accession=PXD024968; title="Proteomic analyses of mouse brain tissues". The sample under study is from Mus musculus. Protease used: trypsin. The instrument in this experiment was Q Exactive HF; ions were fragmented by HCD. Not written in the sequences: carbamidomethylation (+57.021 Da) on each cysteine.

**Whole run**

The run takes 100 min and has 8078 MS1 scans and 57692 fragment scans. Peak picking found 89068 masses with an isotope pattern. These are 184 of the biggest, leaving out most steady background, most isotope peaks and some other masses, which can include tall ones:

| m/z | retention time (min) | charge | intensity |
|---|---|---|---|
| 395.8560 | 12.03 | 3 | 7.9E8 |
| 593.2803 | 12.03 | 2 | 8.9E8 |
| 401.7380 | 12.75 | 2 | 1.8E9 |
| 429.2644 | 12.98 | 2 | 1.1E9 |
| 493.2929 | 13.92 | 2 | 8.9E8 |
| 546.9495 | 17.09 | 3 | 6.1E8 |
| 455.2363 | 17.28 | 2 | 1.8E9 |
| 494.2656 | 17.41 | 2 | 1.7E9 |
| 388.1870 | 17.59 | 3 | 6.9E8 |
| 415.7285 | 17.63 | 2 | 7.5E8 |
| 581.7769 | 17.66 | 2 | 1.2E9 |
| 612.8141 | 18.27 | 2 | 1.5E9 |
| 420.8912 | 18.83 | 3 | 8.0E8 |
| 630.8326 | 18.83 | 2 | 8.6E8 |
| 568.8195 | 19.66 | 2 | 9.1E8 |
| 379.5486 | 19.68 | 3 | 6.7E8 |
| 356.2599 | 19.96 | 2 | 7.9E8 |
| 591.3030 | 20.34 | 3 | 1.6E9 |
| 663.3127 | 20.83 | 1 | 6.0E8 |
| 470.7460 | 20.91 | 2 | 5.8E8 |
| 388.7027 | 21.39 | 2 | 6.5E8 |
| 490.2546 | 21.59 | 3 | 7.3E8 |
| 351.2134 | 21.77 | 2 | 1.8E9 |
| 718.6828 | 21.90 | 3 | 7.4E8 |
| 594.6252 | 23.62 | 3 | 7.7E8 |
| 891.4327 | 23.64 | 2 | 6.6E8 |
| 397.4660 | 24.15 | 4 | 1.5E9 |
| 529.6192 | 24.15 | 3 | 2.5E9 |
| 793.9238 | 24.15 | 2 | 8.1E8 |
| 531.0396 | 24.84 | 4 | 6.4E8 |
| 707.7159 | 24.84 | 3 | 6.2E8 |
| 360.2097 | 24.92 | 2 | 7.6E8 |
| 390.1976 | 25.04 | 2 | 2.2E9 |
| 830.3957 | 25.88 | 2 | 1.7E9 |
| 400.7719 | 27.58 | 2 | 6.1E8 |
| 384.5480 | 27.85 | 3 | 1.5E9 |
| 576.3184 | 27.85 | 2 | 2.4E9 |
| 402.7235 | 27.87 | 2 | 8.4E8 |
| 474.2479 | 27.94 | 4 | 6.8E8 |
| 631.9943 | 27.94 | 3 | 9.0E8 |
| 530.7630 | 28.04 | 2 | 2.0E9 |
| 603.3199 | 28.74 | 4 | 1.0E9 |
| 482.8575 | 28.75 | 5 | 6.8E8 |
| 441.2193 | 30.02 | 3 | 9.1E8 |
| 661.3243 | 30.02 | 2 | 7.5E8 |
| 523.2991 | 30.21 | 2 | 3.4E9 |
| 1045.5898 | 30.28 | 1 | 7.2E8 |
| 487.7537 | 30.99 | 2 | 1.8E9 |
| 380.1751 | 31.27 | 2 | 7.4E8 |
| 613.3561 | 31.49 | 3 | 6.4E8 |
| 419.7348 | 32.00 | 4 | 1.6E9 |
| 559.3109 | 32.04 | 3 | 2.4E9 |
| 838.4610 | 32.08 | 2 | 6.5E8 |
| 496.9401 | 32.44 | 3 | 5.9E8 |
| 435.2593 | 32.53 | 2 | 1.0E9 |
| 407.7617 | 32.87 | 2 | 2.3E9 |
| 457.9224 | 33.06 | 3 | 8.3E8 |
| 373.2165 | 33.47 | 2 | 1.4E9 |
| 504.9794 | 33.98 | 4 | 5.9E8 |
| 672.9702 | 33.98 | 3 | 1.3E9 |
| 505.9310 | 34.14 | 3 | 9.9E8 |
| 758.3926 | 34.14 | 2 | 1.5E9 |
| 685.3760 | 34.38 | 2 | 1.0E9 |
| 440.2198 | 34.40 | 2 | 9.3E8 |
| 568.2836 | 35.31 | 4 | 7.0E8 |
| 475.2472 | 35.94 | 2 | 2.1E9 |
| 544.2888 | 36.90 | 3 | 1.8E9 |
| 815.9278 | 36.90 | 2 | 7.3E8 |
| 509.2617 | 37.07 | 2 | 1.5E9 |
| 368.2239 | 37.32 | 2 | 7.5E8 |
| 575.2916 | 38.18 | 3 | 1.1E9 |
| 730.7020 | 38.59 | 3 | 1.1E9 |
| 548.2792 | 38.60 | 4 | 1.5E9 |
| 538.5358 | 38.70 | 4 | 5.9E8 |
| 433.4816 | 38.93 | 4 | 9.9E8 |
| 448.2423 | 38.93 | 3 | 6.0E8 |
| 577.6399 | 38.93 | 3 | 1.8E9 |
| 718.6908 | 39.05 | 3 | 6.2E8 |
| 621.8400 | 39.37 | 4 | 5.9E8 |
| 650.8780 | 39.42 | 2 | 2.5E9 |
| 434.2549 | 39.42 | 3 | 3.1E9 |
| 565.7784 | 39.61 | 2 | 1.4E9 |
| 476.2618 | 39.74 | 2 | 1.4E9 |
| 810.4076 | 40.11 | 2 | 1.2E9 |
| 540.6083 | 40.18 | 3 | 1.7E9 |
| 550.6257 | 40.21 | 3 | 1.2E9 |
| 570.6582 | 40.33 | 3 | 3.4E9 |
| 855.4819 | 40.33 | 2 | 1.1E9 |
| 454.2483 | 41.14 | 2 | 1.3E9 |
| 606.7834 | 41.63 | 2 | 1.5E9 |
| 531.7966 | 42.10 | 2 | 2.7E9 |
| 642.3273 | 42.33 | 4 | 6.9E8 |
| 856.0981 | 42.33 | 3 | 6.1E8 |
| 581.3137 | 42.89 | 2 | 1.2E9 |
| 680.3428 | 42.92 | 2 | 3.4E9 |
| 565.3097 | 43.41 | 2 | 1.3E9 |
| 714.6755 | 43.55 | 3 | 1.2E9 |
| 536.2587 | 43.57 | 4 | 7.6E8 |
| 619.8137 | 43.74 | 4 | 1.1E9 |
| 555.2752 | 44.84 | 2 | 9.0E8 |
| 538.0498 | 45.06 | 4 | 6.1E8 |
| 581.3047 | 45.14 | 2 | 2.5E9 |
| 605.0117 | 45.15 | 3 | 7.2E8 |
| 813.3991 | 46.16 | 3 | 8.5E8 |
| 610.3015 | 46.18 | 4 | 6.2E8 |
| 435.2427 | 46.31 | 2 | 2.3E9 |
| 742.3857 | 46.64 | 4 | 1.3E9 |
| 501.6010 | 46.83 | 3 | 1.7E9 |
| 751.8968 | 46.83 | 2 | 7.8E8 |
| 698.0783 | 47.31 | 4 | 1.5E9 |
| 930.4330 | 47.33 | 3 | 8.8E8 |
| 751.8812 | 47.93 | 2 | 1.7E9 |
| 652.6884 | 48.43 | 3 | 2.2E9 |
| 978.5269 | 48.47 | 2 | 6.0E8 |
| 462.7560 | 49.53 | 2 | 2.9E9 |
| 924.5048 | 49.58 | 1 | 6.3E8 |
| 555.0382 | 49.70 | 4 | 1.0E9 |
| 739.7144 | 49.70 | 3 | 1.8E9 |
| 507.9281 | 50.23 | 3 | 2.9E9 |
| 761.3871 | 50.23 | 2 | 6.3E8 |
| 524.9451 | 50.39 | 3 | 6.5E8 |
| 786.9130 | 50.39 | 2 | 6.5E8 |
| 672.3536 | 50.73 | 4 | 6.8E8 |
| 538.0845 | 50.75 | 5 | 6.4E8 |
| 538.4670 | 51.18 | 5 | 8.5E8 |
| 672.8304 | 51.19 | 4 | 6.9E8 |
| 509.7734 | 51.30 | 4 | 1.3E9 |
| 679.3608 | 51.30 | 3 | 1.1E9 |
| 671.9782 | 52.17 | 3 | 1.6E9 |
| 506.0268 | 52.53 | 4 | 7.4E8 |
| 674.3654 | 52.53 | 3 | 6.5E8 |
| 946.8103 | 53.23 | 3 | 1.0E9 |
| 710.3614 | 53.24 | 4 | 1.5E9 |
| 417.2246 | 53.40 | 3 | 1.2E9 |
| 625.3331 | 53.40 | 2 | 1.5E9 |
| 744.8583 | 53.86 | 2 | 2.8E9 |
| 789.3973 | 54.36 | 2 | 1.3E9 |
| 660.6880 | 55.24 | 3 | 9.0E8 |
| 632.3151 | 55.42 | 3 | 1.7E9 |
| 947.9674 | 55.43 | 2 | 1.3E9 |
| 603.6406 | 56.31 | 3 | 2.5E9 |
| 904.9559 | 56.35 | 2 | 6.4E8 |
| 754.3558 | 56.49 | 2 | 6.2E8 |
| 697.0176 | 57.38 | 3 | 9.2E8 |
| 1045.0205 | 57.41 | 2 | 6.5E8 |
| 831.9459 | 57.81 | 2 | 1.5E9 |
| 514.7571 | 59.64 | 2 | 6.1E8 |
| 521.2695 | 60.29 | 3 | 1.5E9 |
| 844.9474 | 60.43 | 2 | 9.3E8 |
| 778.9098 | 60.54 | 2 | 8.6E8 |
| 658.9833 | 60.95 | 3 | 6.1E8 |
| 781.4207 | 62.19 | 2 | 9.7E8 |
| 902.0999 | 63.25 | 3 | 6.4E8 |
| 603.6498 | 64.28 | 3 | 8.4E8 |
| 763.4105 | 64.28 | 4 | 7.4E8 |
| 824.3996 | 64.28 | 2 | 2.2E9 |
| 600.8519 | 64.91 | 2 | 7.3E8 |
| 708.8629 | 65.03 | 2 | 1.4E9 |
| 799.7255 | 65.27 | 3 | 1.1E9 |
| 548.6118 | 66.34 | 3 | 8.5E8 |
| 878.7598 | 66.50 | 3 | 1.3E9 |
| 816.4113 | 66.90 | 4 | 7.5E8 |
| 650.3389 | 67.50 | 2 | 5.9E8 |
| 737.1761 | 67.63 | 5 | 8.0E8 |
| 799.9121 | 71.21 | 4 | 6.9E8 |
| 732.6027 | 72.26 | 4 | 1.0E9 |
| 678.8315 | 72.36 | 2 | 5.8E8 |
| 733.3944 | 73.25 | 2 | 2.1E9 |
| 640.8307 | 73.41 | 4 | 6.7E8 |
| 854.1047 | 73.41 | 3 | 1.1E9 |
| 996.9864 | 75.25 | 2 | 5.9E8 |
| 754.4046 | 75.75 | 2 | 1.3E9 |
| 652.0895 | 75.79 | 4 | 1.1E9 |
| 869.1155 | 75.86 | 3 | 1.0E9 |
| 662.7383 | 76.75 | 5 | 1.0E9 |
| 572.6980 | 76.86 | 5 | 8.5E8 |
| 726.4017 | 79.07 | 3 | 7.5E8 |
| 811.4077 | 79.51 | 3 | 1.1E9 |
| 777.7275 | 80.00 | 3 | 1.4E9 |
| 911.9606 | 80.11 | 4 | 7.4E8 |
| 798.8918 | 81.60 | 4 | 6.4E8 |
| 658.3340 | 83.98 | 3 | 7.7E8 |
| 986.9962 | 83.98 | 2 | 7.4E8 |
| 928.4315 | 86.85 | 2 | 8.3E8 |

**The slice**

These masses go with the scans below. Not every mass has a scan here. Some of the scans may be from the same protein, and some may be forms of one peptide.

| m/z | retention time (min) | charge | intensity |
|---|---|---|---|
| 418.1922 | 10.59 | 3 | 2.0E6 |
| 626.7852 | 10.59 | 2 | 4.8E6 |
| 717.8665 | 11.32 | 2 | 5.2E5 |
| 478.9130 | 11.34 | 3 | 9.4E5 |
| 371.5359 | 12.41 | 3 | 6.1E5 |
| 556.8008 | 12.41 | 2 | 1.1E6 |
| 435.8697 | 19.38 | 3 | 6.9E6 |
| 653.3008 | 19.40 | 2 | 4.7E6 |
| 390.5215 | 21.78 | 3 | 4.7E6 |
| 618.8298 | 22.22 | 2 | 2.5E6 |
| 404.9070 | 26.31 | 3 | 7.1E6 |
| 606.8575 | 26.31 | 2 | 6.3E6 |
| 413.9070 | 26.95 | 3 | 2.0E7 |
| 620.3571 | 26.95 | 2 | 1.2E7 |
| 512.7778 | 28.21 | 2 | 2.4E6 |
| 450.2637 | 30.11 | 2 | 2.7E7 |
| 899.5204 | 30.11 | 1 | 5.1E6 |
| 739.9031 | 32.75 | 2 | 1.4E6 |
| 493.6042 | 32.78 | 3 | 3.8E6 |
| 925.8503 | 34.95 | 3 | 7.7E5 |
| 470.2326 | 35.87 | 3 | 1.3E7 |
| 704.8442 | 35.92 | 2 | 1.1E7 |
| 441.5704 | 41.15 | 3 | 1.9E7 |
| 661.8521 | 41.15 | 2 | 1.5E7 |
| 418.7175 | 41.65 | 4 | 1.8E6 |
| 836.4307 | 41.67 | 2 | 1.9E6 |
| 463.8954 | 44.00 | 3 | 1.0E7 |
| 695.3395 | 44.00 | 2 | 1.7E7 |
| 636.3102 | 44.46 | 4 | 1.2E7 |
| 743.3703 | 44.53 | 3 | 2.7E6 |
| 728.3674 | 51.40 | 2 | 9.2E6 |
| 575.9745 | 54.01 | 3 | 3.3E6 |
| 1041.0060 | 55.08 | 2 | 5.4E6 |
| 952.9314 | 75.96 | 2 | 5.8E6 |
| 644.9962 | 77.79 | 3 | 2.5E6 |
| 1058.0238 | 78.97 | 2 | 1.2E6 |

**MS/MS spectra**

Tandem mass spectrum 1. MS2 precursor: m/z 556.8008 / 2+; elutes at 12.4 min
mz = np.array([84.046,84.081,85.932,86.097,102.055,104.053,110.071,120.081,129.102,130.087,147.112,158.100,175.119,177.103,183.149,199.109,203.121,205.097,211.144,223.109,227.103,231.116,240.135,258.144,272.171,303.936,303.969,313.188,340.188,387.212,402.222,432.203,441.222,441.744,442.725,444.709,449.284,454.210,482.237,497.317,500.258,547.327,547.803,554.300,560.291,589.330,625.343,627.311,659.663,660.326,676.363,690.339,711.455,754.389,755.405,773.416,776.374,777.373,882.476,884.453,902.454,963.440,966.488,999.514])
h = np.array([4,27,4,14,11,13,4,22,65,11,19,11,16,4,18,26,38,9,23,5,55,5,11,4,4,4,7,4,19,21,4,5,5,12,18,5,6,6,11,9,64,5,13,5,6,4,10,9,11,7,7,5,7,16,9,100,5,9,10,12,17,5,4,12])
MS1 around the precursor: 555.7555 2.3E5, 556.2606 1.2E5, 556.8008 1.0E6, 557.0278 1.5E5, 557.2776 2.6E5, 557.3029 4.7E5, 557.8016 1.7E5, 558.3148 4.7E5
What each peak is: 147.112 [y1 +K], 589.330 [y5], 676.363 [y6 +S], 773.416 [y7 +P], 387.212 [y7²⁺], 902.454 [y8 +E], 999.514 [y9 +P], 500.258 [y9²⁺], 211.144 [b2 +LP], 340.188 [b3 +E], 966.488 [b9], 129.102 [y1-H2O], 130.087 [y1-NH3], 258.144 [y2-H2O], 755.405 [y7-H2O], 884.453 [y8-H2O], 442.725 [y8-H2O²⁺], 183.149 [a2], 199.109 [PE-CO internal], 227.103 [PE internal], 313.188 [PSK internal], 627.311 [PSKNAE internal], 84.046 [immonium E-H2O], 84.081 [immonium K-NH3], 86.097 [immonium L/I], 102.055 [immonium E]
Best hit: LPEPSKNAEK
Estimated probability: 99%
Source protein: Kelch-like protein 41 (Klhl41, A2AUC9)

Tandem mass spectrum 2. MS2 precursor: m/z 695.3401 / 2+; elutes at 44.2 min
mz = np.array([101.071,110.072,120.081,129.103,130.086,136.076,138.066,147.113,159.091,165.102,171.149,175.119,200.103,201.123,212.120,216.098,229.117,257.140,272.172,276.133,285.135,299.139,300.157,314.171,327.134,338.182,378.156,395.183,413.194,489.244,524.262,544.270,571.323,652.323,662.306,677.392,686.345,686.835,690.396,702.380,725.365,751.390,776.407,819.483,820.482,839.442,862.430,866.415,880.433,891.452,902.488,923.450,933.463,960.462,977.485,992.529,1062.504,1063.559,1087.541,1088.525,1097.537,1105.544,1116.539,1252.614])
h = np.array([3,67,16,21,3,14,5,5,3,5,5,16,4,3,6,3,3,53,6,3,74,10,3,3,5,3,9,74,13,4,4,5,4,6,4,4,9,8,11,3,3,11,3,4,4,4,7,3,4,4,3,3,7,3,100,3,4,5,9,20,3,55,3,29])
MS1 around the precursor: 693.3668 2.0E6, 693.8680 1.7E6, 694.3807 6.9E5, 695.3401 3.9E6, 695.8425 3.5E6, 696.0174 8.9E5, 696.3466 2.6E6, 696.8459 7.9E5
What each peak is: 175.119 [y1 +R], 338.182 [y2 +Y], 524.262 [y3 +W], 652.323 [y4 +Q], 751.390 [y5 +V], 880.433 [y6 +E], 977.485 [y7 +P], 489.244 [y7²⁺], 1105.544 [y8 +Q], 1252.614 [y9 +F], 285.135 [b2 +HF], 413.194 [b3 +Q], 866.415 [b7], 960.462 [y7-NH3], 1087.541 [y8-H2O], 1088.525 [y8-NH3], 544.270 [y8-H2O²⁺], 395.183 [b3-H2O], 257.140 [a2], 201.123 [EV-CO internal], 229.117 [EV internal], 276.133 [FQ internal], 101.071 [immonium Q], 110.072 [immonium H], 120.081 [immonium F], 136.076 [immonium Y], 159.091 [immonium W]
Best hit: HFQPEVQWYR
Estimated probability: 99%
Source protein: Myomesin-1 (Myom1, Q62234)

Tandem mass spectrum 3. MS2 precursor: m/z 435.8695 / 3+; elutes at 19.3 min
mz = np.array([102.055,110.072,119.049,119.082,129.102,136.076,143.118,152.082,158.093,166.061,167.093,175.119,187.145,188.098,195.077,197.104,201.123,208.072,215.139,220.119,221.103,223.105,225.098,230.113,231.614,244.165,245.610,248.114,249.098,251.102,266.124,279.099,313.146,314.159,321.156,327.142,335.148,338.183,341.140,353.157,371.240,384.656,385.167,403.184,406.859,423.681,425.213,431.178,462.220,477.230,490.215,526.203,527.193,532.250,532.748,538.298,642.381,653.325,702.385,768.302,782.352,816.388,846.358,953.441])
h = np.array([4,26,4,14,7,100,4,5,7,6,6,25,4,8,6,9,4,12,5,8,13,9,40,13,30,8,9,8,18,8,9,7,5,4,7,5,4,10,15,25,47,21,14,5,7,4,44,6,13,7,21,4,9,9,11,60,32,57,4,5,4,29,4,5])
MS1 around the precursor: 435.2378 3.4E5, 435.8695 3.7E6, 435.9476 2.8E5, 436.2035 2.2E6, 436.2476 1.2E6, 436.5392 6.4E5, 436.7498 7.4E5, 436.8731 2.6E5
What each peak is: 175.119 [y1 +R], 338.183 [y2 +Y], 425.213 [y3 +S], 538.298 [y4 +L], 653.325 [y5 +D], 816.388 [y6 +Y], 953.441 [y7 +H], 477.230 [y7²⁺], 406.859 [y9³⁺ +HQ], 225.098 [b2 +SH], 353.157 [b3 +Q], 490.215 [b4 +H], 245.610 [b4²⁺], 327.142 [b5²⁺ +Y], 768.302 [b6 +D], 384.656 [b6²⁺], 158.093 [y1-NH3], 321.156 [y2-NH3], 532.250 [y8-H2O²⁺], 532.748 [y8-NH3²⁺], 335.148 [b3-H2O], 197.104 [a2], 462.220 [a4], 201.123 [LS internal], 251.102 [SY internal], 266.124 [HQ internal], 279.099 [YD internal], 403.184 [HQH internal], 110.072 [immonium H], 136.076 [immonium Y]
Best hit: SHQHYDLSYR
Estimated probability: 99%
Source protein: Myomesin-1 (Myom1, Q62234)

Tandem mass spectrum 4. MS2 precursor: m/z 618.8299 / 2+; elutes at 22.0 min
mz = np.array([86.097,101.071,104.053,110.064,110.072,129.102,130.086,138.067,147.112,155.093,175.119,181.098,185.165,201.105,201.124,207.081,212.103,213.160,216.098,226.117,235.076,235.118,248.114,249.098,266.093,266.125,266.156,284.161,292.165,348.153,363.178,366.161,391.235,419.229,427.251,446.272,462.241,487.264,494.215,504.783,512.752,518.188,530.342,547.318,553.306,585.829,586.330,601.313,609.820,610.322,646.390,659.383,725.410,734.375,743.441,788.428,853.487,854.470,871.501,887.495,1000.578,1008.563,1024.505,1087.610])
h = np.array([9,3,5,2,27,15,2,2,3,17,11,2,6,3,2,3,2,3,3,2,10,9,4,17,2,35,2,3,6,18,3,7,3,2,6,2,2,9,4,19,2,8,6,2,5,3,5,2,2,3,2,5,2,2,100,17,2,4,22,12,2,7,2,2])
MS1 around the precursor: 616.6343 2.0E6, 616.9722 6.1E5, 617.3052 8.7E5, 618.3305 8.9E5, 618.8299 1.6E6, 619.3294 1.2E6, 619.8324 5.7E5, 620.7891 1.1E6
What each peak is: 175.119 [y1 +R], 446.272 [y4 +AVT], 547.318 [y5 +T], 646.390 [y6 +V], 743.441 [y7 +P], 871.501 [y8 +Q], 1008.563 [y9 +H], 504.783 [y9²⁺], 553.306 [y10²⁺ +P], 366.161 [b3 +MPH], 494.215 [b4 +Q], 853.487 [y8-H2O], 854.470 [y8-NH3], 427.251 [y8-H2O²⁺], 1087.610 [y10-H2O], 348.153 [b3-H2O], 201.105 [a2], 609.820 [precursor-H2O²⁺], 610.322 [precursor-NH3²⁺], 201.124 [VT internal], 226.117 [QP internal], 235.118 [PH internal], 266.125 [HQ internal], 363.178 [PHQ internal], 101.071 [immonium Q], 104.053 [immonium M], 110.072 [immonium H]
Best hit: MPHQPVTAVTR
Estimated probability: 99%
Source protein: Smoothelin-like protein 2 (Smtnl2, Q8CI12)
Likely co-fragmented peptide: M(ox)SLVEEGAVKR (2+, m/z 617.83): 235.076 [b2], 530.342 [y5], 659.383 [y6], 788.428 [y7], 887.495 [y8], 1000.578 [y9]

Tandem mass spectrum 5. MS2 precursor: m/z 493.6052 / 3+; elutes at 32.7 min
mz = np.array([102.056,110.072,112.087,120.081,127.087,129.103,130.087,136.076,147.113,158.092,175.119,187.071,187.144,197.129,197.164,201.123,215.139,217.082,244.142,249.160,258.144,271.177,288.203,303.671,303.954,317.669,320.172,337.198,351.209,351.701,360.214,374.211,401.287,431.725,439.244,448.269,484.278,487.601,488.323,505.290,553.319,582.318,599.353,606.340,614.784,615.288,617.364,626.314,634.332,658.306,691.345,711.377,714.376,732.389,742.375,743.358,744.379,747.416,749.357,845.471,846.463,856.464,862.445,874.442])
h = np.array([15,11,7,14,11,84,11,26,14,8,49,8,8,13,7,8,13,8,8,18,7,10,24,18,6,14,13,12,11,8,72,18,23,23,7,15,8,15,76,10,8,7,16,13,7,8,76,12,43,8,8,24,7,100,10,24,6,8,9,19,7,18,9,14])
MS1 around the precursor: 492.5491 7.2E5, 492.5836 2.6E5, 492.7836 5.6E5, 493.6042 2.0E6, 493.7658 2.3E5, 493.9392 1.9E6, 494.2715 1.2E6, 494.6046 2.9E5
What each peak is: 175.119 [y1 +R], 288.203 [y2 +L], 401.287 [y3 +L], 488.323 [y4 +S], 617.364 [y5 +E], 732.389 [y6 +D], 845.471 [y7 +L], 320.172 [b2 +RY], 448.269 [b3 +K], 505.290 [b4 +G], 634.332 [b5 +E], 317.669 [b5²⁺], 747.416 [b6 +L], 374.211 [b6²⁺], 862.445 [b7 +D], 431.725 [b7²⁺], 158.092 [y1-NH3], 271.177 [y2-NH3], 599.353 [y5-H2O], 714.376 [y6-H2O], 244.142 [b4-H2O²⁺], 606.340 [a5], 487.601 [precursor-H2O³⁺], 187.071 [GE internal], 201.123 [SL internal], 217.082 [ES internal], 102.056 [immonium E], 112.087 [immonium R-NH3], 136.076 [immonium Y]
Best hit: RYKGELDESLLR
Estimated probability: 99%
Source protein: Myomesin-1 (Myom1, Q62234)

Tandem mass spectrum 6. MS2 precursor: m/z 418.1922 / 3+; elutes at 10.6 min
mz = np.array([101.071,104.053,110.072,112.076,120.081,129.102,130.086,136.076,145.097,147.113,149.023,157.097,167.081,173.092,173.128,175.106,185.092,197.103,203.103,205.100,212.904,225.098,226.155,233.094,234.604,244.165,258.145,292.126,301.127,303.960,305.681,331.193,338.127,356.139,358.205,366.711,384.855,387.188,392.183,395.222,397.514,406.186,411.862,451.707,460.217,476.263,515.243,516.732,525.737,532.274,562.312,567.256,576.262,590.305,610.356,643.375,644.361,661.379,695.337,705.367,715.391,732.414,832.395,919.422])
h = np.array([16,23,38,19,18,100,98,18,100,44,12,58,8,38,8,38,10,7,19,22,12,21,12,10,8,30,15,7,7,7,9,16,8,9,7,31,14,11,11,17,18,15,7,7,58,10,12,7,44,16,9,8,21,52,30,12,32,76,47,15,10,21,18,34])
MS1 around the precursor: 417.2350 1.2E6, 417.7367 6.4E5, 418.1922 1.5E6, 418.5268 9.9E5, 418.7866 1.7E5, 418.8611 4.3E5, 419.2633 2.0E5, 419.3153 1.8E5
What each peak is: 147.113 [y1 +K], 532.274 [y4 +QQE], 695.337 [y5 +Y], 832.395 [y6 +H], 919.422 [y7 +S], 460.217 [y7²⁺], 525.737 [y8²⁺ +M], 576.262 [y9²⁺ +T], 203.103 [b2 +TT], 129.102 [y1-H2O], 130.086 [y1-NH3], 258.145 [y2-H2O], 387.188 [y3-NH3], 515.243 [y4-NH3], 451.707 [y7-NH3²⁺], 516.732 [y8-H2O²⁺], 567.256 [y9-H2O²⁺], 185.092 [b2-H2O], 175.106 [a2], 338.127 [MSH-H2O internal], 356.139 [MSH internal], 101.071 [immonium Q], 104.053 [immonium M], 110.072 [immonium H], 136.076 [immonium Y]
Best hit: TTMSHYQQEK
Estimated probability: 99%
Source protein: Myomesin-1 (Myom1, Q62234)
Likely co-fragmented peptide: TAFRNPK (2+, m/z 417.24): 173.092 [b2], 244.165 [y2], 476.263 [b4], 590.305 [b5], 661.379 [y5], 732.414 [y6]

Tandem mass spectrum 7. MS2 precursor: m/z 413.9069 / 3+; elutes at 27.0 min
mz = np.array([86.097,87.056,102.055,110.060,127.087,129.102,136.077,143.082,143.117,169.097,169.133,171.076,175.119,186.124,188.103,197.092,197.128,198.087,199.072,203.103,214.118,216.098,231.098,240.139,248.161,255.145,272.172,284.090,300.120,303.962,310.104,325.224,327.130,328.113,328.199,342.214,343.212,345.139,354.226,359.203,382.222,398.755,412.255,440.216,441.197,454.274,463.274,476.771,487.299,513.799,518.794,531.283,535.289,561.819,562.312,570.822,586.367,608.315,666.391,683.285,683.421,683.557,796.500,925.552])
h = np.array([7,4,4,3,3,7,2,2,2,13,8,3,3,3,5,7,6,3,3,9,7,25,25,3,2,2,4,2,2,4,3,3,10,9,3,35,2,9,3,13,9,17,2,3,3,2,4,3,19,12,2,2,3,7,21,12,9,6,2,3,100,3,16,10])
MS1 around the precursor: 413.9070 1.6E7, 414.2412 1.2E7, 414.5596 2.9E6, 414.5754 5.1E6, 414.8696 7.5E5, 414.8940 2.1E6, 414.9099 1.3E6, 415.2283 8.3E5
What each peak is: 175.119 [y1 +R], 272.172 [y2 +P], 359.203 [y3 +S], 487.299 [y4 +K], 586.367 [y5 +V], 683.421 [y6 +P], 342.214 [y6²⁺], 796.500 [y7 +L], 398.755 [y7²⁺], 925.552 [y8 +E], 463.274 [y8²⁺], 513.799 [y9²⁺ +T], 570.822 [y10²⁺ +N], 214.118 [b2 +VN], 255.145 [y2-NH3], 666.391 [y6-NH3], 454.274 [y8-H2O²⁺], 561.819 [y10-H2O²⁺], 562.312 [y10-NH3²⁺], 197.092 [b2-NH3], 186.124 [a2], 169.133 [PV-CO internal], 188.103 [NT-CO internal], 197.128 [PV internal], 198.087 [NT-H2O internal], 203.103 [TE-CO internal], 216.098 [NT internal], 231.098 [TE internal], 325.224 [PVK internal], 327.130 [NTE-H2O internal], 345.139 [NTE internal], 412.255 [PVKS internal], 86.097 [immonium L/I], 87.056 [immonium N], 102.055 [immonium E]
Best hit: VNTELPVKSPR
Estimated probability: 99%
Source protein: Myomesin-1 (Myom1, Q62234)

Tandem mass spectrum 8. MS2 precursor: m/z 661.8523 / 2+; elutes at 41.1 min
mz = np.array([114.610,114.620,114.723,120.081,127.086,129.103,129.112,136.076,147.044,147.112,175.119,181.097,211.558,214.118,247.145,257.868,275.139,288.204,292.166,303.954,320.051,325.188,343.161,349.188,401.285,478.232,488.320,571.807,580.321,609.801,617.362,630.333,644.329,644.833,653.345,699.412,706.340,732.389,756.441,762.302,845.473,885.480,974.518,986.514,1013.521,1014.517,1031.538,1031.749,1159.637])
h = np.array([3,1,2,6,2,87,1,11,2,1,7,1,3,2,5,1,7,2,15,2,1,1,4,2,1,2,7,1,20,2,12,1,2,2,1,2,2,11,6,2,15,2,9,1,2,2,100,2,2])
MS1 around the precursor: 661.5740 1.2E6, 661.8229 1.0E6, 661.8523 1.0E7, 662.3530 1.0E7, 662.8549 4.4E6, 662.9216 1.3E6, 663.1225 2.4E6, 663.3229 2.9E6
Compared with scan 5, this peptide measures about 156.10 Da lighter. Recurring here: scan 5's y1, y2, y3, y4, y5, y6 and y7. Shifted by that mass: that scan's b3 to 292.166 (b2 here), b4 to 349.188 (b3 here), b5 to 478.232 (b4 here), b7 to 706.340 (b6 here).
What each peak is: 175.119 [y1 +R], 288.204 [y2 +L], 401.285 [y3 +L], 488.320 [y4 +S], 617.362 [y5 +E], 732.389 [y6 +D], 845.473 [y7 +L], 974.518 [y8 +E], 1031.538 [y9 +G], 1159.637 [y10 +K], 580.321 [y10²⁺], 292.166 [b2 +YK], 349.188 [b3 +G], 478.232 [b4 +E], 706.340 [b6 +LD], 1013.521 [y9-H2O], 1014.517 [y9-NH3], 571.807 [y10-NH3²⁺], 275.139 [b2-NH3], 653.345 [precursor-NH3²⁺], 136.076 [immonium Y]
Best hit: YKGELDESLLR
Estimated probability: 99%
Source protein: Myomesin-1 (Myom1, Q62234)

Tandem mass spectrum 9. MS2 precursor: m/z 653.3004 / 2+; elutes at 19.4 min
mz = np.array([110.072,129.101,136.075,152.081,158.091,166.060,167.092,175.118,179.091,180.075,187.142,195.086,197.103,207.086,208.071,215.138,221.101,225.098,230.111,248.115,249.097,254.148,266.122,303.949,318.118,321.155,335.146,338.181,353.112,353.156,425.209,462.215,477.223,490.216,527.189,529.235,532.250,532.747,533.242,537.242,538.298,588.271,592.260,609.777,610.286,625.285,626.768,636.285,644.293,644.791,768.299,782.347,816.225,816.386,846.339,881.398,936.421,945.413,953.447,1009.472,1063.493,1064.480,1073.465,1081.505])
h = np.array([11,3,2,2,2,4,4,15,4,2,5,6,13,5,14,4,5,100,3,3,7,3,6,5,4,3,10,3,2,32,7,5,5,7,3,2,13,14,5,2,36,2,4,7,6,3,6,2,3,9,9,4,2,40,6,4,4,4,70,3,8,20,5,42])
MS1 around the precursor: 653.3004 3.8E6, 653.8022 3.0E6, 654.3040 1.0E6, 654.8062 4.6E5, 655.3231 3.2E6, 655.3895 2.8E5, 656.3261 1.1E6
The same neutral mass as scan 3, in a different charge state and at about the same time. Recurring here: that scan's b6, y1, y2, y3, y4, y6, y7 and y7²⁺.
What each peak is: 175.118 [y1 +R], 338.181 [y2 +Y], 425.209 [y3 +S], 538.298 [y4 +L], 816.386 [y6 +YD], 953.447 [y7 +H], 477.223 [y7²⁺], 1081.505 [y8 +Q], 609.777 [y9²⁺ +H], 225.098 [b2 +SH], 353.156 [b3 +Q], 490.216 [b4 +H], 768.299 [b6 +YD], 881.398 [b7 +L], 158.091 [y1-NH3], 321.155 [y2-NH3], 936.421 [y7-NH3], 1063.493 [y8-H2O], 1064.480 [y8-NH3], 532.250 [y8-H2O²⁺], 532.747 [y8-NH3²⁺], 207.086 [b2-H2O], 335.146 [b3-H2O], 197.103 [a2], 644.293 [precursor-H2O²⁺], 644.791 [precursor-NH3²⁺], 266.122 [HQ internal], 110.072 [immonium H], 136.075 [immonium Y]
Best hit: SHQHYDLSYR
Estimated probability: 99%
Source protein: Myomesin-1 (Myom1, Q62234)

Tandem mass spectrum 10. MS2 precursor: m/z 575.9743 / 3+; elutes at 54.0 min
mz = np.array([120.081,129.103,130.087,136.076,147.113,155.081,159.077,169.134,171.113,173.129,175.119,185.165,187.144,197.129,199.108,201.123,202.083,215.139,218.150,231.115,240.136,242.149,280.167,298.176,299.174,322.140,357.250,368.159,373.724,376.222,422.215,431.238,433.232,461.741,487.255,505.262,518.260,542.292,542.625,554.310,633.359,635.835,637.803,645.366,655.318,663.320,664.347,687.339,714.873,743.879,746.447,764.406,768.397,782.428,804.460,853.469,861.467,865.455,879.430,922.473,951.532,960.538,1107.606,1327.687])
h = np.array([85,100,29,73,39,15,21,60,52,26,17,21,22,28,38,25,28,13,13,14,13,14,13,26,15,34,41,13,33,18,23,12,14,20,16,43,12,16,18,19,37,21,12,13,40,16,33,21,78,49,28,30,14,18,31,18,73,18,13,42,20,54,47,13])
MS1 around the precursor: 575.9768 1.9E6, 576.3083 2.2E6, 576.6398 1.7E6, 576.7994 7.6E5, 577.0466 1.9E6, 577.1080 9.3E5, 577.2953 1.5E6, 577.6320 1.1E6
What each peak is: 147.113 [y1 +K], 218.150 [y2 +A], 376.222 [y4 +AS], 505.262 [y5 +E], 633.359 [y6 +K], 746.447 [y7 +L], 373.724 [y7²⁺], 861.467 [y8 +D], 431.238 [y8²⁺], 960.538 [y9 +V], 1107.606 [y10 +F], 554.310 [y10²⁺], 635.835 [y11²⁺ +Y], 1327.687 [y12 +G], 664.347 [y12²⁺], 714.873 [y13²⁺ +T], 764.406 [y14²⁺ +V], 542.292 [y15³⁺ +P], 199.108 [b2 +TP], 298.176 [b3 +V], 865.455 [b8], 129.103 [y1-H2O], 130.087 [y1-NH3], 201.123 [y2-NH3], 487.255 [y5-H2O], 280.167 [b3-H2O], 171.113 [a2], 159.077 [TG internal], 169.134 [PV-CO internal], 197.129 [PV internal], 322.140 [TGY internal], 368.159 [GYF internal], 518.260 [PVTGY internal], 120.081 [immonium F], 136.076 [immonium Y], 542.625 [y15³⁺ iso1]
Best hit: TPVTGYFVDLKEASAK
Estimated probability: 99%
Source protein: Myomesin-1 (Myom1, Q62234)

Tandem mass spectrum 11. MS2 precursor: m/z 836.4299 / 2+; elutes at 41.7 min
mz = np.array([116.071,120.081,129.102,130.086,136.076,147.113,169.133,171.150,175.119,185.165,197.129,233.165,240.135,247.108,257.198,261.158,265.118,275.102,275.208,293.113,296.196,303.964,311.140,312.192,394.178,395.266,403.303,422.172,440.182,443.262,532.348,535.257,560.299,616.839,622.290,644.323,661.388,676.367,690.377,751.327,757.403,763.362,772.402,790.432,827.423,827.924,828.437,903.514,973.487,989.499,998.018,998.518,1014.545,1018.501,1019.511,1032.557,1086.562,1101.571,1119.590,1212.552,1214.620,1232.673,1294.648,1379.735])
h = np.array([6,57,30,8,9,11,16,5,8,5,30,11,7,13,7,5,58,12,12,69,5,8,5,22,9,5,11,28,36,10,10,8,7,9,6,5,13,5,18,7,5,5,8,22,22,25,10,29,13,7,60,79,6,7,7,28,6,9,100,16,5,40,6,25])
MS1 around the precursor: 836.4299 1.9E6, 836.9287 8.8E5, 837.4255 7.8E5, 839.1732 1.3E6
What each peak is: 147.113 [y1 +K], 275.208 [y2 +K], 403.303 [y3 +K], 532.348 [y4 +E], 661.388 [y5 +E], 790.432 [y6 +E], 903.514 [y7 +I], 1032.557 [y8 +E], 1119.590 [y9 +S], 560.299 [y9²⁺], 1232.673 [y10 +L], 616.839 [y10²⁺], 1379.735 [y11 +F], 690.377 [y11²⁺], 293.113 [b2 +EY], 440.182 [b3 +F], 129.102 [y1-H2O], 130.086 [y1-NH3], 257.198 [y2-H2O], 1014.545 [y8-H2O], 1101.571 [y9-H2O], 275.102 [b2-H2O], 422.172 [b3-H2O], 535.257 [b4-H2O], 622.290 [b5-H2O], 751.327 [b6-H2O], 265.118 [a2], 827.423 [precursor-H2O²⁺], 233.165 [FL-CO internal], 261.158 [FL internal], 311.140 [YF internal], 120.081 [immonium F], 136.076 [immonium Y], 827.924 [precursor-H2O²⁺ iso1]
Best hit: EYFLSEIEEEKKK
Estimated probability: 99%
Source protein: Kelch-like protein 41 (Klhl41, A2AUC9)

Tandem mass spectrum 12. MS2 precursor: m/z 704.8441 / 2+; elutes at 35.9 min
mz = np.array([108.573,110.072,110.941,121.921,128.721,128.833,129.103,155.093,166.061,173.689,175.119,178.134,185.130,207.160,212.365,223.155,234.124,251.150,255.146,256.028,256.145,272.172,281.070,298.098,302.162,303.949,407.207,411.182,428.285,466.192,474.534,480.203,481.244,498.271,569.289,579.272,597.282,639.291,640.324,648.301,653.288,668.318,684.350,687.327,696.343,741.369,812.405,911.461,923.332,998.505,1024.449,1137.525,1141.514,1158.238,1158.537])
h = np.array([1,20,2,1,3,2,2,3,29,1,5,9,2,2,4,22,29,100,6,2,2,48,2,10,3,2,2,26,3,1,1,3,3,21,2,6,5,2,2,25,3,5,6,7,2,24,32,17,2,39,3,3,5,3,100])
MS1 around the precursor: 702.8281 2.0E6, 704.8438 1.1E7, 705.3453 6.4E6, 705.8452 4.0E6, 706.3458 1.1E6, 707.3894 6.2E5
What each peak is: 175.119 [y1 +R], 272.172 [y2 +P], 498.271 [y4 +PE], 684.350 [y5 +W], 741.369 [y6 +G], 812.405 [y7 +A], 998.505 [y9 +SV], 1158.537 [y10 +C], 648.301 [y11²⁺ +H], 251.150 [b2 +LH], 411.182 [b3 +C], 597.282 [b5 +SV], 668.318 [b6 +A], 1137.525 [b10], 255.146 [y2-NH3], 481.244 [y4-NH3], 1141.514 [y10-NH3], 639.291 [y11-H2O²⁺], 480.203 [b4-H2O], 579.272 [b5-H2O], 223.155 [a2], 569.289 [a5], 640.324 [a6], 298.098 [HC internal], 110.072 [immonium H]
Best hit: LHCSVAGWPEPR
Estimated probability: 99%
Source protein: Myomesin-1 (Myom1, Q62234)

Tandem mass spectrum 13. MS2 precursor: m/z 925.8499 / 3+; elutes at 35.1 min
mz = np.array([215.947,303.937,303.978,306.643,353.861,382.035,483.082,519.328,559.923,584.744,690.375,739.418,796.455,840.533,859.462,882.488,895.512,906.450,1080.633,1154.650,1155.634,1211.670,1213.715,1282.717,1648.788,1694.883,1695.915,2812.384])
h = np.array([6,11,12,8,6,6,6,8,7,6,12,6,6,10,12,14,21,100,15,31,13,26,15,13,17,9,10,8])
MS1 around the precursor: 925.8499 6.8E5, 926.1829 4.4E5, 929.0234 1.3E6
What each peak is: 859.462 [y8], 1154.650 [y11 +PVV], 1211.670 [y12 +G], 1282.717 [y13 +A], 1694.883 [y17], 739.418 [b7], 796.455 [b8 +G], 895.512 [b9 +V], 1080.633 [b11 +GK], 690.375 [b14²⁺ +PSD]
Best hit: VRAVNQAGVGKPSDLAGPVVAETRPGTK isolated at M+1
Estimated probability: 90%
Source protein: Myomesin-1 (Myom1, Q62234)

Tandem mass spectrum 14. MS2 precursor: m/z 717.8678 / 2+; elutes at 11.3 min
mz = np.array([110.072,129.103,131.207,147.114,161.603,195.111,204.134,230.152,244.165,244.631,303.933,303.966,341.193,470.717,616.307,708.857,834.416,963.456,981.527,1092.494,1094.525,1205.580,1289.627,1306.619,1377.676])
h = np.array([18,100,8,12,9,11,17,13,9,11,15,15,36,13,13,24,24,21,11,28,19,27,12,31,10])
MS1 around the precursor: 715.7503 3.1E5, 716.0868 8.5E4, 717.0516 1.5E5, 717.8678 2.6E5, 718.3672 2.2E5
What each peak is: 147.114 [y1 +K], 204.134 [y2 +G], 341.193 [y3 +H], 834.416 [y7], 963.456 [y8 +E], 1092.494 [y9 +E], 1205.580 [y10 +L], 1306.619 [y11 +T], 230.152 [b2 +KT], 1094.525 [b9], 616.307 [b10²⁺ +H], 129.103 [y1-H2O], 708.857 [precursor-H2O²⁺], 110.072 [immonium H]
Best hit: KTLEETQTYHGK
Estimated probability: 99%
Source protein: Myomesin-1 (Myom1, Q62234)

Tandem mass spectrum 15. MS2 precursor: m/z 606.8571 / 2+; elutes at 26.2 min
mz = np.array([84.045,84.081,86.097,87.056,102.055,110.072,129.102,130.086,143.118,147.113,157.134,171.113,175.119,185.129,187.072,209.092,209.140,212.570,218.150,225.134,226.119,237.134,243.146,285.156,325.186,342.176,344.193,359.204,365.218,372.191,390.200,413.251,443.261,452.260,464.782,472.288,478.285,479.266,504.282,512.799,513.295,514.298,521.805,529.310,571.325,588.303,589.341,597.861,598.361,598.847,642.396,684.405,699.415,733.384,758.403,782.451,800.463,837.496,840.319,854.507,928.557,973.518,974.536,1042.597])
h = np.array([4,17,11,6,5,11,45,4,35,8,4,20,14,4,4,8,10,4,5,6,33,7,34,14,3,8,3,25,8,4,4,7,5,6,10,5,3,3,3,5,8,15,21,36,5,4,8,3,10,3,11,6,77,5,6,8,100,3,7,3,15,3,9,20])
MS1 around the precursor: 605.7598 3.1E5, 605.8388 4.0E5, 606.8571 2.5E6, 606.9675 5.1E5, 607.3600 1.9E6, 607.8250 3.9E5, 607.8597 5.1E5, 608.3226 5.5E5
What each peak is: 175.119 [y1 +R], 359.204 [y3 +PS], 472.288 [y4 +L], 529.310 [y5 +G], 642.396 [y6 +I], 699.415 [y7 +G], 800.463 [y8 +T], 928.557 [y9 +K], 464.782 [y9²⁺], 1042.597 [y10 +N], 521.805 [y10²⁺], 171.113 [b2 +AV], 285.156 [b3 +N], 413.251 [b4 +K], 514.298 [b5 +T], 571.325 [b6 +G], 684.405 [b7 +I], 854.507 [b9 +GL], 342.176 [y3-NH3], 782.451 [y8-H2O], 512.799 [y10-H2O²⁺], 513.295 [y10-NH3²⁺], 143.118 [a2], 243.146 [NK internal], 344.193 [NKT internal], 443.261 [VNKT internal], 84.081 [immonium K-NH3], 86.097 [immonium L/I], 87.056 [immonium N]
Best hit: AVNKTGIGLPSR
Estimated probability: 99%
Source protein: Myomesin-1 (Myom1, Q62234)

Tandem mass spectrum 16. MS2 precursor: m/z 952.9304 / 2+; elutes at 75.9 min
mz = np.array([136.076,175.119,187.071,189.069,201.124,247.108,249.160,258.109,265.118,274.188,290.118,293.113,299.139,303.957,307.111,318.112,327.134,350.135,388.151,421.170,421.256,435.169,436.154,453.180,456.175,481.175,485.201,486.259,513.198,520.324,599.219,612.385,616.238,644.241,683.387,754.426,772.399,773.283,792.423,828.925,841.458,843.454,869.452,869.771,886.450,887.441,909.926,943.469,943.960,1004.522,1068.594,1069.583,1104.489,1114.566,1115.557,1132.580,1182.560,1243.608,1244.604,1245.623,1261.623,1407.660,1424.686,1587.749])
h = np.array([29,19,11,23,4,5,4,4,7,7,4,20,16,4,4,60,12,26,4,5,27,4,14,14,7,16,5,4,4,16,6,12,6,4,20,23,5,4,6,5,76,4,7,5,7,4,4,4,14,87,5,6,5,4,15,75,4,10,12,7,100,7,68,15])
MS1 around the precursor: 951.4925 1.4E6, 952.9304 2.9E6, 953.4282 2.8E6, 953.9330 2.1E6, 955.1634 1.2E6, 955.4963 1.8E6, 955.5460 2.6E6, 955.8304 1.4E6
What each peak is: 175.119 [y1 +R], 274.188 [y2 +V], 421.256 [y3 +F], 520.324 [y4 +V], 683.387 [y5 +Y], 754.426 [y6 +A], 841.458 [y7 +S], 1004.522 [y8 +Y], 1132.580 [y9 +Q], 1261.623 [y10 +E], 1424.686 [y11 +Y], 1587.749 [y12 +Y], 189.069 [b2 +MG], 318.112 [b3 +E], 481.175 [b4 +Y], 644.241 [b5 +Y], 773.283 [b6 +E], 1114.566 [y9-H2O], 1115.557 [y9-NH3], 1243.608 [y10-H2O], 1244.604 [y10-NH3], 1407.660 [y11-NH3], 290.118 [a3], 453.180 [a4], 187.071 [GE internal], 258.109 [EQ internal], 265.118 [EY-CO internal], 293.113 [EY internal], 299.139 [YY-CO internal], 327.134 [YY internal], 350.135 [GEY internal], 421.170 [YEQ internal], 456.175 [EYY internal], 485.201 [YSAY internal], 513.198 [GEYY internal], 136.076 [immonium Y]
Best hit: MGEYYEQYSAYVFVR
Estimated probability: 99%
Source protein: Myomesin-1 (Myom1, Q62234)

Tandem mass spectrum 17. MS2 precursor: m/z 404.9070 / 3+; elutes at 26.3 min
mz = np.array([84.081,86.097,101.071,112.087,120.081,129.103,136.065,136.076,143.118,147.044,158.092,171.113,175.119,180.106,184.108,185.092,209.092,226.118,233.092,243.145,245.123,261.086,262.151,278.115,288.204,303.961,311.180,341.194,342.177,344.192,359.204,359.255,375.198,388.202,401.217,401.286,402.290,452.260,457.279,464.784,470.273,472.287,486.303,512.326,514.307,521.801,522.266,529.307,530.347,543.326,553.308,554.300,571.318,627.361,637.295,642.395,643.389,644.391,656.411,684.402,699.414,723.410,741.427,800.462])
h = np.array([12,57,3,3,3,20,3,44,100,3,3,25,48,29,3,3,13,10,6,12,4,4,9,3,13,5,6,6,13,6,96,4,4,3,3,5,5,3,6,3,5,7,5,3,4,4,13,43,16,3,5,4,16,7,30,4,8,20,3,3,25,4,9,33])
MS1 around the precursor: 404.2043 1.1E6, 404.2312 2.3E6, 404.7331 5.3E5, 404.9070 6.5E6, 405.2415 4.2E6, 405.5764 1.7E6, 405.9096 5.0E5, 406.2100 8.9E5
Same neutral mass as scan 15, at another charge and at about the same time. Shared peaks include scan 15's y3, y4, y5, y6, y7, y8, y9²⁺ and y10²⁺.
What each peak is: 175.119 [y1 +R], 262.151 [y2 +S], 359.204 [y3 +P], 180.106 [y3²⁺], 472.287 [y4 +L], 529.307 [y5 +G], 642.395 [y6 +I], 699.414 [y7 +G], 800.462 [y8 +T], 464.784 [y9²⁺ +K], 521.801 [y10²⁺ +N], 171.113 [b2 +AV], 571.318 [b6], 684.402 [b7 +I], 741.427 [b8 +G], 158.092 [y1-NH3], 245.123 [y2-NH3], 341.194 [y3-H2O], 342.177 [y3-NH3], 553.308 [b6-H2O], 554.300 [b6-NH3], 723.410 [b8-H2O], 143.118 [a2], 543.326 [a6], 656.411 [a7], 185.092 [PS internal], 243.145 [NK internal], 344.192 [NKT internal], 401.217 [NKTG internal], 84.081 [immonium K-NH3], 86.097 [immonium L/I], 112.087 [immonium R-NH3]
Best hit: AVNKTGIGLPSR
Estimated probability: 99%
Source protein: Myomesin-1 (Myom1, Q62234)

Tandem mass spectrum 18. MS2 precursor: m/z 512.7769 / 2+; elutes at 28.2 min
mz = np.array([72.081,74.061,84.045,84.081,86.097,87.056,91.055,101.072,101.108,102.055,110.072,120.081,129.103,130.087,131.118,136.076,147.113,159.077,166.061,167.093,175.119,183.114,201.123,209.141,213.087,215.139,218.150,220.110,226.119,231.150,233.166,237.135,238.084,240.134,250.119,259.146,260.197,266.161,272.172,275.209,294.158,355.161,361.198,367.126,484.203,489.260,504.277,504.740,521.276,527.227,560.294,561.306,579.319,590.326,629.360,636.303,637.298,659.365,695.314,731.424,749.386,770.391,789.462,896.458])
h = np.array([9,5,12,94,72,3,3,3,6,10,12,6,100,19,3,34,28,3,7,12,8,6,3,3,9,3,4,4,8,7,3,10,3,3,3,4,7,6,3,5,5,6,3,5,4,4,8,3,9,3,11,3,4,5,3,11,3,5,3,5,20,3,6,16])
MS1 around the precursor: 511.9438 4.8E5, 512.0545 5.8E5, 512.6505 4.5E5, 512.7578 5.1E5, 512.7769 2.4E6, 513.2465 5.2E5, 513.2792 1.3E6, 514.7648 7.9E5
What each peak is: 147.113 [y1 +K], 260.197 [y2 +L], 521.276 [y4 +CT], 636.303 [y5 +D], 749.386 [y6 +I], 896.458 [y7 +F], 129.103 [y1-H2O], 130.087 [y1-NH3], 259.146 [b2-NH3], 101.108 [a1], 74.061 [immonium T], 84.081 [immonium K-NH3], 86.097 [immonium L/I], 120.081 [immonium F]
Best hit: KFIDCTLK
Estimated probability: 99%
Source protein: Kelch-like protein 41 (Klhl41, A2AUC9)

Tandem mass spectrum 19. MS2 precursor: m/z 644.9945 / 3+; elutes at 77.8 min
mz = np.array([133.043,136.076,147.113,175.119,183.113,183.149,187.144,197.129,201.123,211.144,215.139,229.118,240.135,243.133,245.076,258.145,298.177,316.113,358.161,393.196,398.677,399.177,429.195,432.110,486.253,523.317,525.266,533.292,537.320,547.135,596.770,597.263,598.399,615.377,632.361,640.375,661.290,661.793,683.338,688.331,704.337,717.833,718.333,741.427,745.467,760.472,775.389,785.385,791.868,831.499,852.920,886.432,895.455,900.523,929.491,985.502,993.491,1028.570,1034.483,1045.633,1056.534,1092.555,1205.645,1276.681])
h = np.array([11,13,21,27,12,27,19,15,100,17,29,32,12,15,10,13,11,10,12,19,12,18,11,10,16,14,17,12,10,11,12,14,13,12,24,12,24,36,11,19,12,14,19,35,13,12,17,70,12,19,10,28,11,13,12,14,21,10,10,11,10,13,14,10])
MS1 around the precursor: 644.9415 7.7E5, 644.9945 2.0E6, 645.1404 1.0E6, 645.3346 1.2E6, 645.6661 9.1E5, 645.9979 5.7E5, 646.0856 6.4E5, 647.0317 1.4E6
What each peak is: 147.113 [y1 +K], 525.266 [y5], 688.331 [y6 +Y], 785.385 [y7 +P], 393.196 [y7²⁺], 886.432 [y8 +T], 985.502 [y9 +V], 1056.534 [y10 +A], 136.076 [immonium Y]
Best hit: GGVSMPLSFAVTPYGYASK isolated at M+1
Estimated probability: 90%
Source protein: Myomesin-1 (Myom1, Q62234)

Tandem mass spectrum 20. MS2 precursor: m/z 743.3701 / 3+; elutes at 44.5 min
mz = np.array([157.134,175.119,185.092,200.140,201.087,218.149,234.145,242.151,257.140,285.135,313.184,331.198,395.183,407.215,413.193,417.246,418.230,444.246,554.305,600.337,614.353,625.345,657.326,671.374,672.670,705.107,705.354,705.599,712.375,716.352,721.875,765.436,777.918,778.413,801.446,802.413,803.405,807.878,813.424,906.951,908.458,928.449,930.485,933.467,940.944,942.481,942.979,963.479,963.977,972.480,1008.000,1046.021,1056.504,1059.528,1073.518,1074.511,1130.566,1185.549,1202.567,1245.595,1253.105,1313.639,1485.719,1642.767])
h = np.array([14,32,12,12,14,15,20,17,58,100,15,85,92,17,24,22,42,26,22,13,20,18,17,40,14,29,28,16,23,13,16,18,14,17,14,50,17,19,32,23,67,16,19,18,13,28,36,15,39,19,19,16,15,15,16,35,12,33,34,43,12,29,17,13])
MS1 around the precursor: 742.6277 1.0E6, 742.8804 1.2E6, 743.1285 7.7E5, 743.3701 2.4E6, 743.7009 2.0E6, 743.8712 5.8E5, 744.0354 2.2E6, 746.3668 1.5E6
Against scan 2, the neutral mass is about 838.42 Da heavier. Shared peaks include that scan's b2 and b3. Shifted by that mass, divided by the ion's charge: that scan's y7²⁺ to 908.458 (y16²⁺ here).
What each peak is: 234.145 [y2 +SK], 331.198 [y3 +P], 418.230 [y4 +S], 614.353 [y6 +PV], 908.458 [y16²⁺], 972.480 [y17²⁺ +Q], 1046.021 [y18²⁺ +F], 285.135 [b2 +HF], 413.193 [b3 +Q], 807.878 [b13²⁺], 313.184 [y3-H2O], 963.479 [y17-H2O²⁺], 963.977 [y17-NH3²⁺], 395.183 [b3-H2O], 940.944 [b16-NH3²⁺], 257.140 [a2]
Best hit: HFQPEVQWYRN(deam)GAPVSPSK
Estimated probability: 70%
Alternatives: HFQPEVQ(deam)WYRNGAPVSPSK (prob. 5%)
Source protein: Myomesin-1 (Myom1, Q62234), if the peptide is right

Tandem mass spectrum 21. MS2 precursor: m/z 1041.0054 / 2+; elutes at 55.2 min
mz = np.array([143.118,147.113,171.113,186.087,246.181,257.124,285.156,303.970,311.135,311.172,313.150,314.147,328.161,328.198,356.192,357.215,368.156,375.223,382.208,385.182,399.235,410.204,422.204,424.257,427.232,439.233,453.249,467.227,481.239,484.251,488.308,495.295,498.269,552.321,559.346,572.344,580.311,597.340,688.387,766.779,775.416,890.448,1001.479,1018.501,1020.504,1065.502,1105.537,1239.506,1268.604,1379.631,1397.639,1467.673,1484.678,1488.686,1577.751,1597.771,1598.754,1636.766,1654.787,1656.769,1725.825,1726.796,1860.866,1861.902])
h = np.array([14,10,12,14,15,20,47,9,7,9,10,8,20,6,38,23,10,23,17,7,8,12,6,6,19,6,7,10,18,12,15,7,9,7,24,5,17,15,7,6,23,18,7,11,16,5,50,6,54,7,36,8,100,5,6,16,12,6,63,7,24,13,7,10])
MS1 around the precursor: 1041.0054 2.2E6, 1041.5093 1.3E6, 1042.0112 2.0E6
What each peak is: 147.113 [y1 +K], 246.181 [y2 +V], 375.223 [y3 +E], 488.308 [y4 +I], 559.346 [y5 +A], 688.387 [y6 +E], 775.416 [y7 +S], 890.448 [y8 +D], 1018.501 [y9 +Q], 1105.537 [y10 +S], 1268.604 [y11 +Y], 1397.639 [y12 +E], 1484.678 [y13 +S], 1597.771 [y14 +L], 1654.787 [y15 +G], 1725.825 [y16 +A], 171.113 [b2 +AV], 285.156 [b3 +N], 356.192 [b4 +A], 427.232 [b5 +A], 484.251 [b6 +G], 597.340 [b7 +L], 357.215 [y3-H2O], 1001.479 [y9-NH3], 1379.631 [y12-H2O], 1636.766 [y15-H2O], 410.204 [b5-NH3], 467.227 [b6-NH3], 580.311 [b7-NH3], 143.118 [a2], 328.198 [a4], 399.235 [a5], 186.087 [NA internal], 257.124 [NAA internal], 314.147 [NAAG internal]
Best hit: AVNAAGLSEYSQDSEAIEVK
Estimated probability: 99%
Source protein: Myomesin-1 (Myom1, Q62234)

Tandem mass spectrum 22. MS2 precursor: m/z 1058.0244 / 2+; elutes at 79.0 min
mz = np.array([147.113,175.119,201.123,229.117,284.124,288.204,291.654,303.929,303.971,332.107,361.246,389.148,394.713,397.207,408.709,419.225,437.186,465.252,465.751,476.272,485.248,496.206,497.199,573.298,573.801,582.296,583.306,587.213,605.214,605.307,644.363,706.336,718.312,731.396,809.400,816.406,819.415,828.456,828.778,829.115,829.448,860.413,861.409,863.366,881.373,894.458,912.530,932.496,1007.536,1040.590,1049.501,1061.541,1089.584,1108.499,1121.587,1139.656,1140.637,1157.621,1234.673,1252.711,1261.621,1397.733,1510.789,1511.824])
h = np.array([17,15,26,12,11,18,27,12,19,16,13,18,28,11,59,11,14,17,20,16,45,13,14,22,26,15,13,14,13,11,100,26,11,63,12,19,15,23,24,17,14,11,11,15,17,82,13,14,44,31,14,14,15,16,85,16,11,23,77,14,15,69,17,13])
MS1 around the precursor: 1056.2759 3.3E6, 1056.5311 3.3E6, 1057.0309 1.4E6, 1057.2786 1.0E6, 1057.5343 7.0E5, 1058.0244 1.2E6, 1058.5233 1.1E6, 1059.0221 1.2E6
What each peak is: 147.113 [y1 +K], 361.246 [y3 +LT], 476.272 [y4 +D], 644.363 [y6 +PA], 731.396 [y7 +S], 894.458 [y8 +Y], 1007.536 [y9 +I], 1121.587 [y10 +N], 1234.673 [y11 +L], 1397.733 [y12 +Y], 201.123 [b2 +IS], 718.312 [b6], 881.373 [b7 +Y], 1108.499 [b9 +LN], 587.213 [b5-H2O], 863.366 [b7-H2O], 1049.501 [precursor-NH3²⁺], 229.117 [DL internal], 284.124 [PAD internal], 332.107 [SED internal], 389.148 [DCL internal], 397.207 [PADL internal], 437.186 [CLY internal]
Best hit: ISEDCLYLNIYSPADLTK
Estimated probability: 99%
Source protein: Carboxylesterase 1C (Ces1c, P23953)

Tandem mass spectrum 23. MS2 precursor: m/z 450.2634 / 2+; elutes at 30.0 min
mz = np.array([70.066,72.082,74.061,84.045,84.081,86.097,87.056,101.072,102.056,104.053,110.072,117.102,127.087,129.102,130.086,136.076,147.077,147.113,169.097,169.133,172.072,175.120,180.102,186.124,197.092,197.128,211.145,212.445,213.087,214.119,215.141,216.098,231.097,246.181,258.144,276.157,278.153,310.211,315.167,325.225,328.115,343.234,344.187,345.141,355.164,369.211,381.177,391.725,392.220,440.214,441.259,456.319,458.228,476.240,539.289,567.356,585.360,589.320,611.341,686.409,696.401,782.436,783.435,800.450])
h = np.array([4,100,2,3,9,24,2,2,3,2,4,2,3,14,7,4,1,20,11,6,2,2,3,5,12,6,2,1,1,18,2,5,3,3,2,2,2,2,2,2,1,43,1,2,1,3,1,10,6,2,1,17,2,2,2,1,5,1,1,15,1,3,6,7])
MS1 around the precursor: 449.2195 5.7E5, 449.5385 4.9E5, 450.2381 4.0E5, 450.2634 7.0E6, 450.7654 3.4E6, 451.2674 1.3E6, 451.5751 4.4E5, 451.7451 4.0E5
Relative to scan 7, this peptide measures about 340.19 Da lighter. Recurring here: scan 7's b2. Shifted by that mass: that scan's y4 to 147.113 (y1 here), y5 to 246.181 (y2 here), y6 to 343.234 (y3 here), y7 to 456.319 (y4 here), y8 to 585.360 (y5 here).
What each peak is: 147.113 [y1 +K], 246.181 [y2 +V], 343.234 [y3 +P], 456.319 [y4 +L], 585.360 [y5 +E], 686.409 [y6 +T], 800.450 [y7 +N], 214.119 [b2 +VN], 315.167 [b3 +T], 129.102 [y1-H2O], 130.086 [y1-NH3], 325.225 [y3-H2O], 567.356 [y5-H2O], 782.436 [y7-H2O], 391.725 [y7-H2O²⁺], 392.220 [y7-NH3²⁺], 197.092 [b2-NH3], 186.124 [a2], 441.259 [precursor-H2O²⁺], 169.133 [PV-CO internal], 197.128 [PV internal], 211.145 [LP internal], 213.087 [TE-H2O internal], 216.098 [NT internal], 231.097 [TE internal], 310.211 [LPV internal], 345.141 [NTE internal], 458.228 [NTEL internal], 70.066 [immonium P], 72.082 [immonium V], 74.061 [immonium T], 84.045 [immonium E-H2O], 84.081 [immonium K-NH3], 86.097 [immonium L/I], 87.056 [immonium N], 102.056 [immonium E]
Best hit: VNTELPVK
Estimated probability: 99%
Source protein: Myomesin-1 (Myom1, Q62234)

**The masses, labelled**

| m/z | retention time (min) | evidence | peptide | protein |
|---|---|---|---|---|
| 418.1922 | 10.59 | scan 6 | TTMSHYQQEK | Myom1 |
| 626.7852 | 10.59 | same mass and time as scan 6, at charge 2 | TTMSHYQQEK | Myom1 |
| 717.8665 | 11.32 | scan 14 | KTLEETQTYHGK | Myom1 |
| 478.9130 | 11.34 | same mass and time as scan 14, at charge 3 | KTLEETQTYHGK | Myom1 |
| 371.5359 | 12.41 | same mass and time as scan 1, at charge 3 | LPEPSKNAEK | Klhl41 |
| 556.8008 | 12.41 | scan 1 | LPEPSKNAEK | Klhl41 |
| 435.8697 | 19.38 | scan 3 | SHQHYDLSYR | Myom1 |
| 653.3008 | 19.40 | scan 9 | SHQHYDLSYR | Myom1 |
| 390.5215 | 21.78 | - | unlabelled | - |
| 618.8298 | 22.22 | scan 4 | MPHQPVTAVTR | Smtnl2 |
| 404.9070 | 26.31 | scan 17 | AVNKTGIGLPSR | Myom1 |
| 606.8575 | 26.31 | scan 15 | AVNKTGIGLPSR | Myom1 |
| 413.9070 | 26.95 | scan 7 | VNTELPVKSPR | Myom1 |
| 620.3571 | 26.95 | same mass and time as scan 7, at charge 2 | VNTELPVKSPR | Myom1 |
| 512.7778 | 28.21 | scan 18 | KFIDCTLK | Klhl41 |
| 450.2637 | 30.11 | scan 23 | VNTELPVK | Myom1 |
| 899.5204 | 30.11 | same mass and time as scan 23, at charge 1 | VNTELPVK | Myom1 |
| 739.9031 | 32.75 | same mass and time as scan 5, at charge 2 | RYKGELDESLLR | Myom1 |
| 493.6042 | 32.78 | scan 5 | RYKGELDESLLR | Myom1 |
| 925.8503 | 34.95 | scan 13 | VRAVNQAGVGKPSDLAGPVVAETRPGTK isolated at M+1 | Myom1 |
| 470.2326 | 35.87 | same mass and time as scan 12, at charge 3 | LHCSVAGWPEPR | Myom1 |
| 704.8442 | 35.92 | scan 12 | LHCSVAGWPEPR | Myom1 |
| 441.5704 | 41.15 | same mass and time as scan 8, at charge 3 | YKGELDESLLR | Myom1 |
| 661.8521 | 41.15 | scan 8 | YKGELDESLLR | Myom1 |
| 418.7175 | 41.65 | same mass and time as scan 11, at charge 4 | EYFLSEIEEEKKK | Klhl41 |
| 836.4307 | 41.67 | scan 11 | EYFLSEIEEEKKK | Klhl41 |
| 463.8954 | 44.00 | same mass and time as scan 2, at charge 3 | HFQPEVQWYR | Myom1 |
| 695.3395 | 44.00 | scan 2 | HFQPEVQWYR | Myom1 |
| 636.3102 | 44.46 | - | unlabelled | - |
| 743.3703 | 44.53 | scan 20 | HFQPEVQWYRN(deam)GAPVSPSK (uncertain) | Myom1, if the peptide is right |
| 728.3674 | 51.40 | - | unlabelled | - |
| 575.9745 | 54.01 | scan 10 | TPVTGYFVDLKEASAK | Myom1 |
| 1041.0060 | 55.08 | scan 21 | AVNAAGLSEYSQDSEAIEVK | Myom1 |
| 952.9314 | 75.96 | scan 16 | MGEYYEQYSAYVFVR | Myom1 |
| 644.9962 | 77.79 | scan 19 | GGVSMPLSFAVTPYGYASK isolated at M+1 | Myom1 |
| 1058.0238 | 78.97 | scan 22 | ISEDCLYLNIYSPADLTK | Ces1c |

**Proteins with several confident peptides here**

- Scans 1, 11 and 18: 3 peptides of Kelch-like protein 41 (Klhl41, A2AUC9). These scans cover residues 31-38, 60-72 and 263-272 of its 606 residues.
- Scans 2, 3, 5, 6, 7, 8, 9, 10, 12, 13, 14, 15, 16, 17, 19, 21 and 23: 15 peptides of Myomesin-1 (Myom1, Q62234). These scans cover residues 9-18, 24-33, 237-248, 277-288, 352-382, 416-425, 466-480, 566-577, 666-676, 793-812, 1050-1065 and 1097-1124 of its 1667 residues. Scan 20 may belong here too.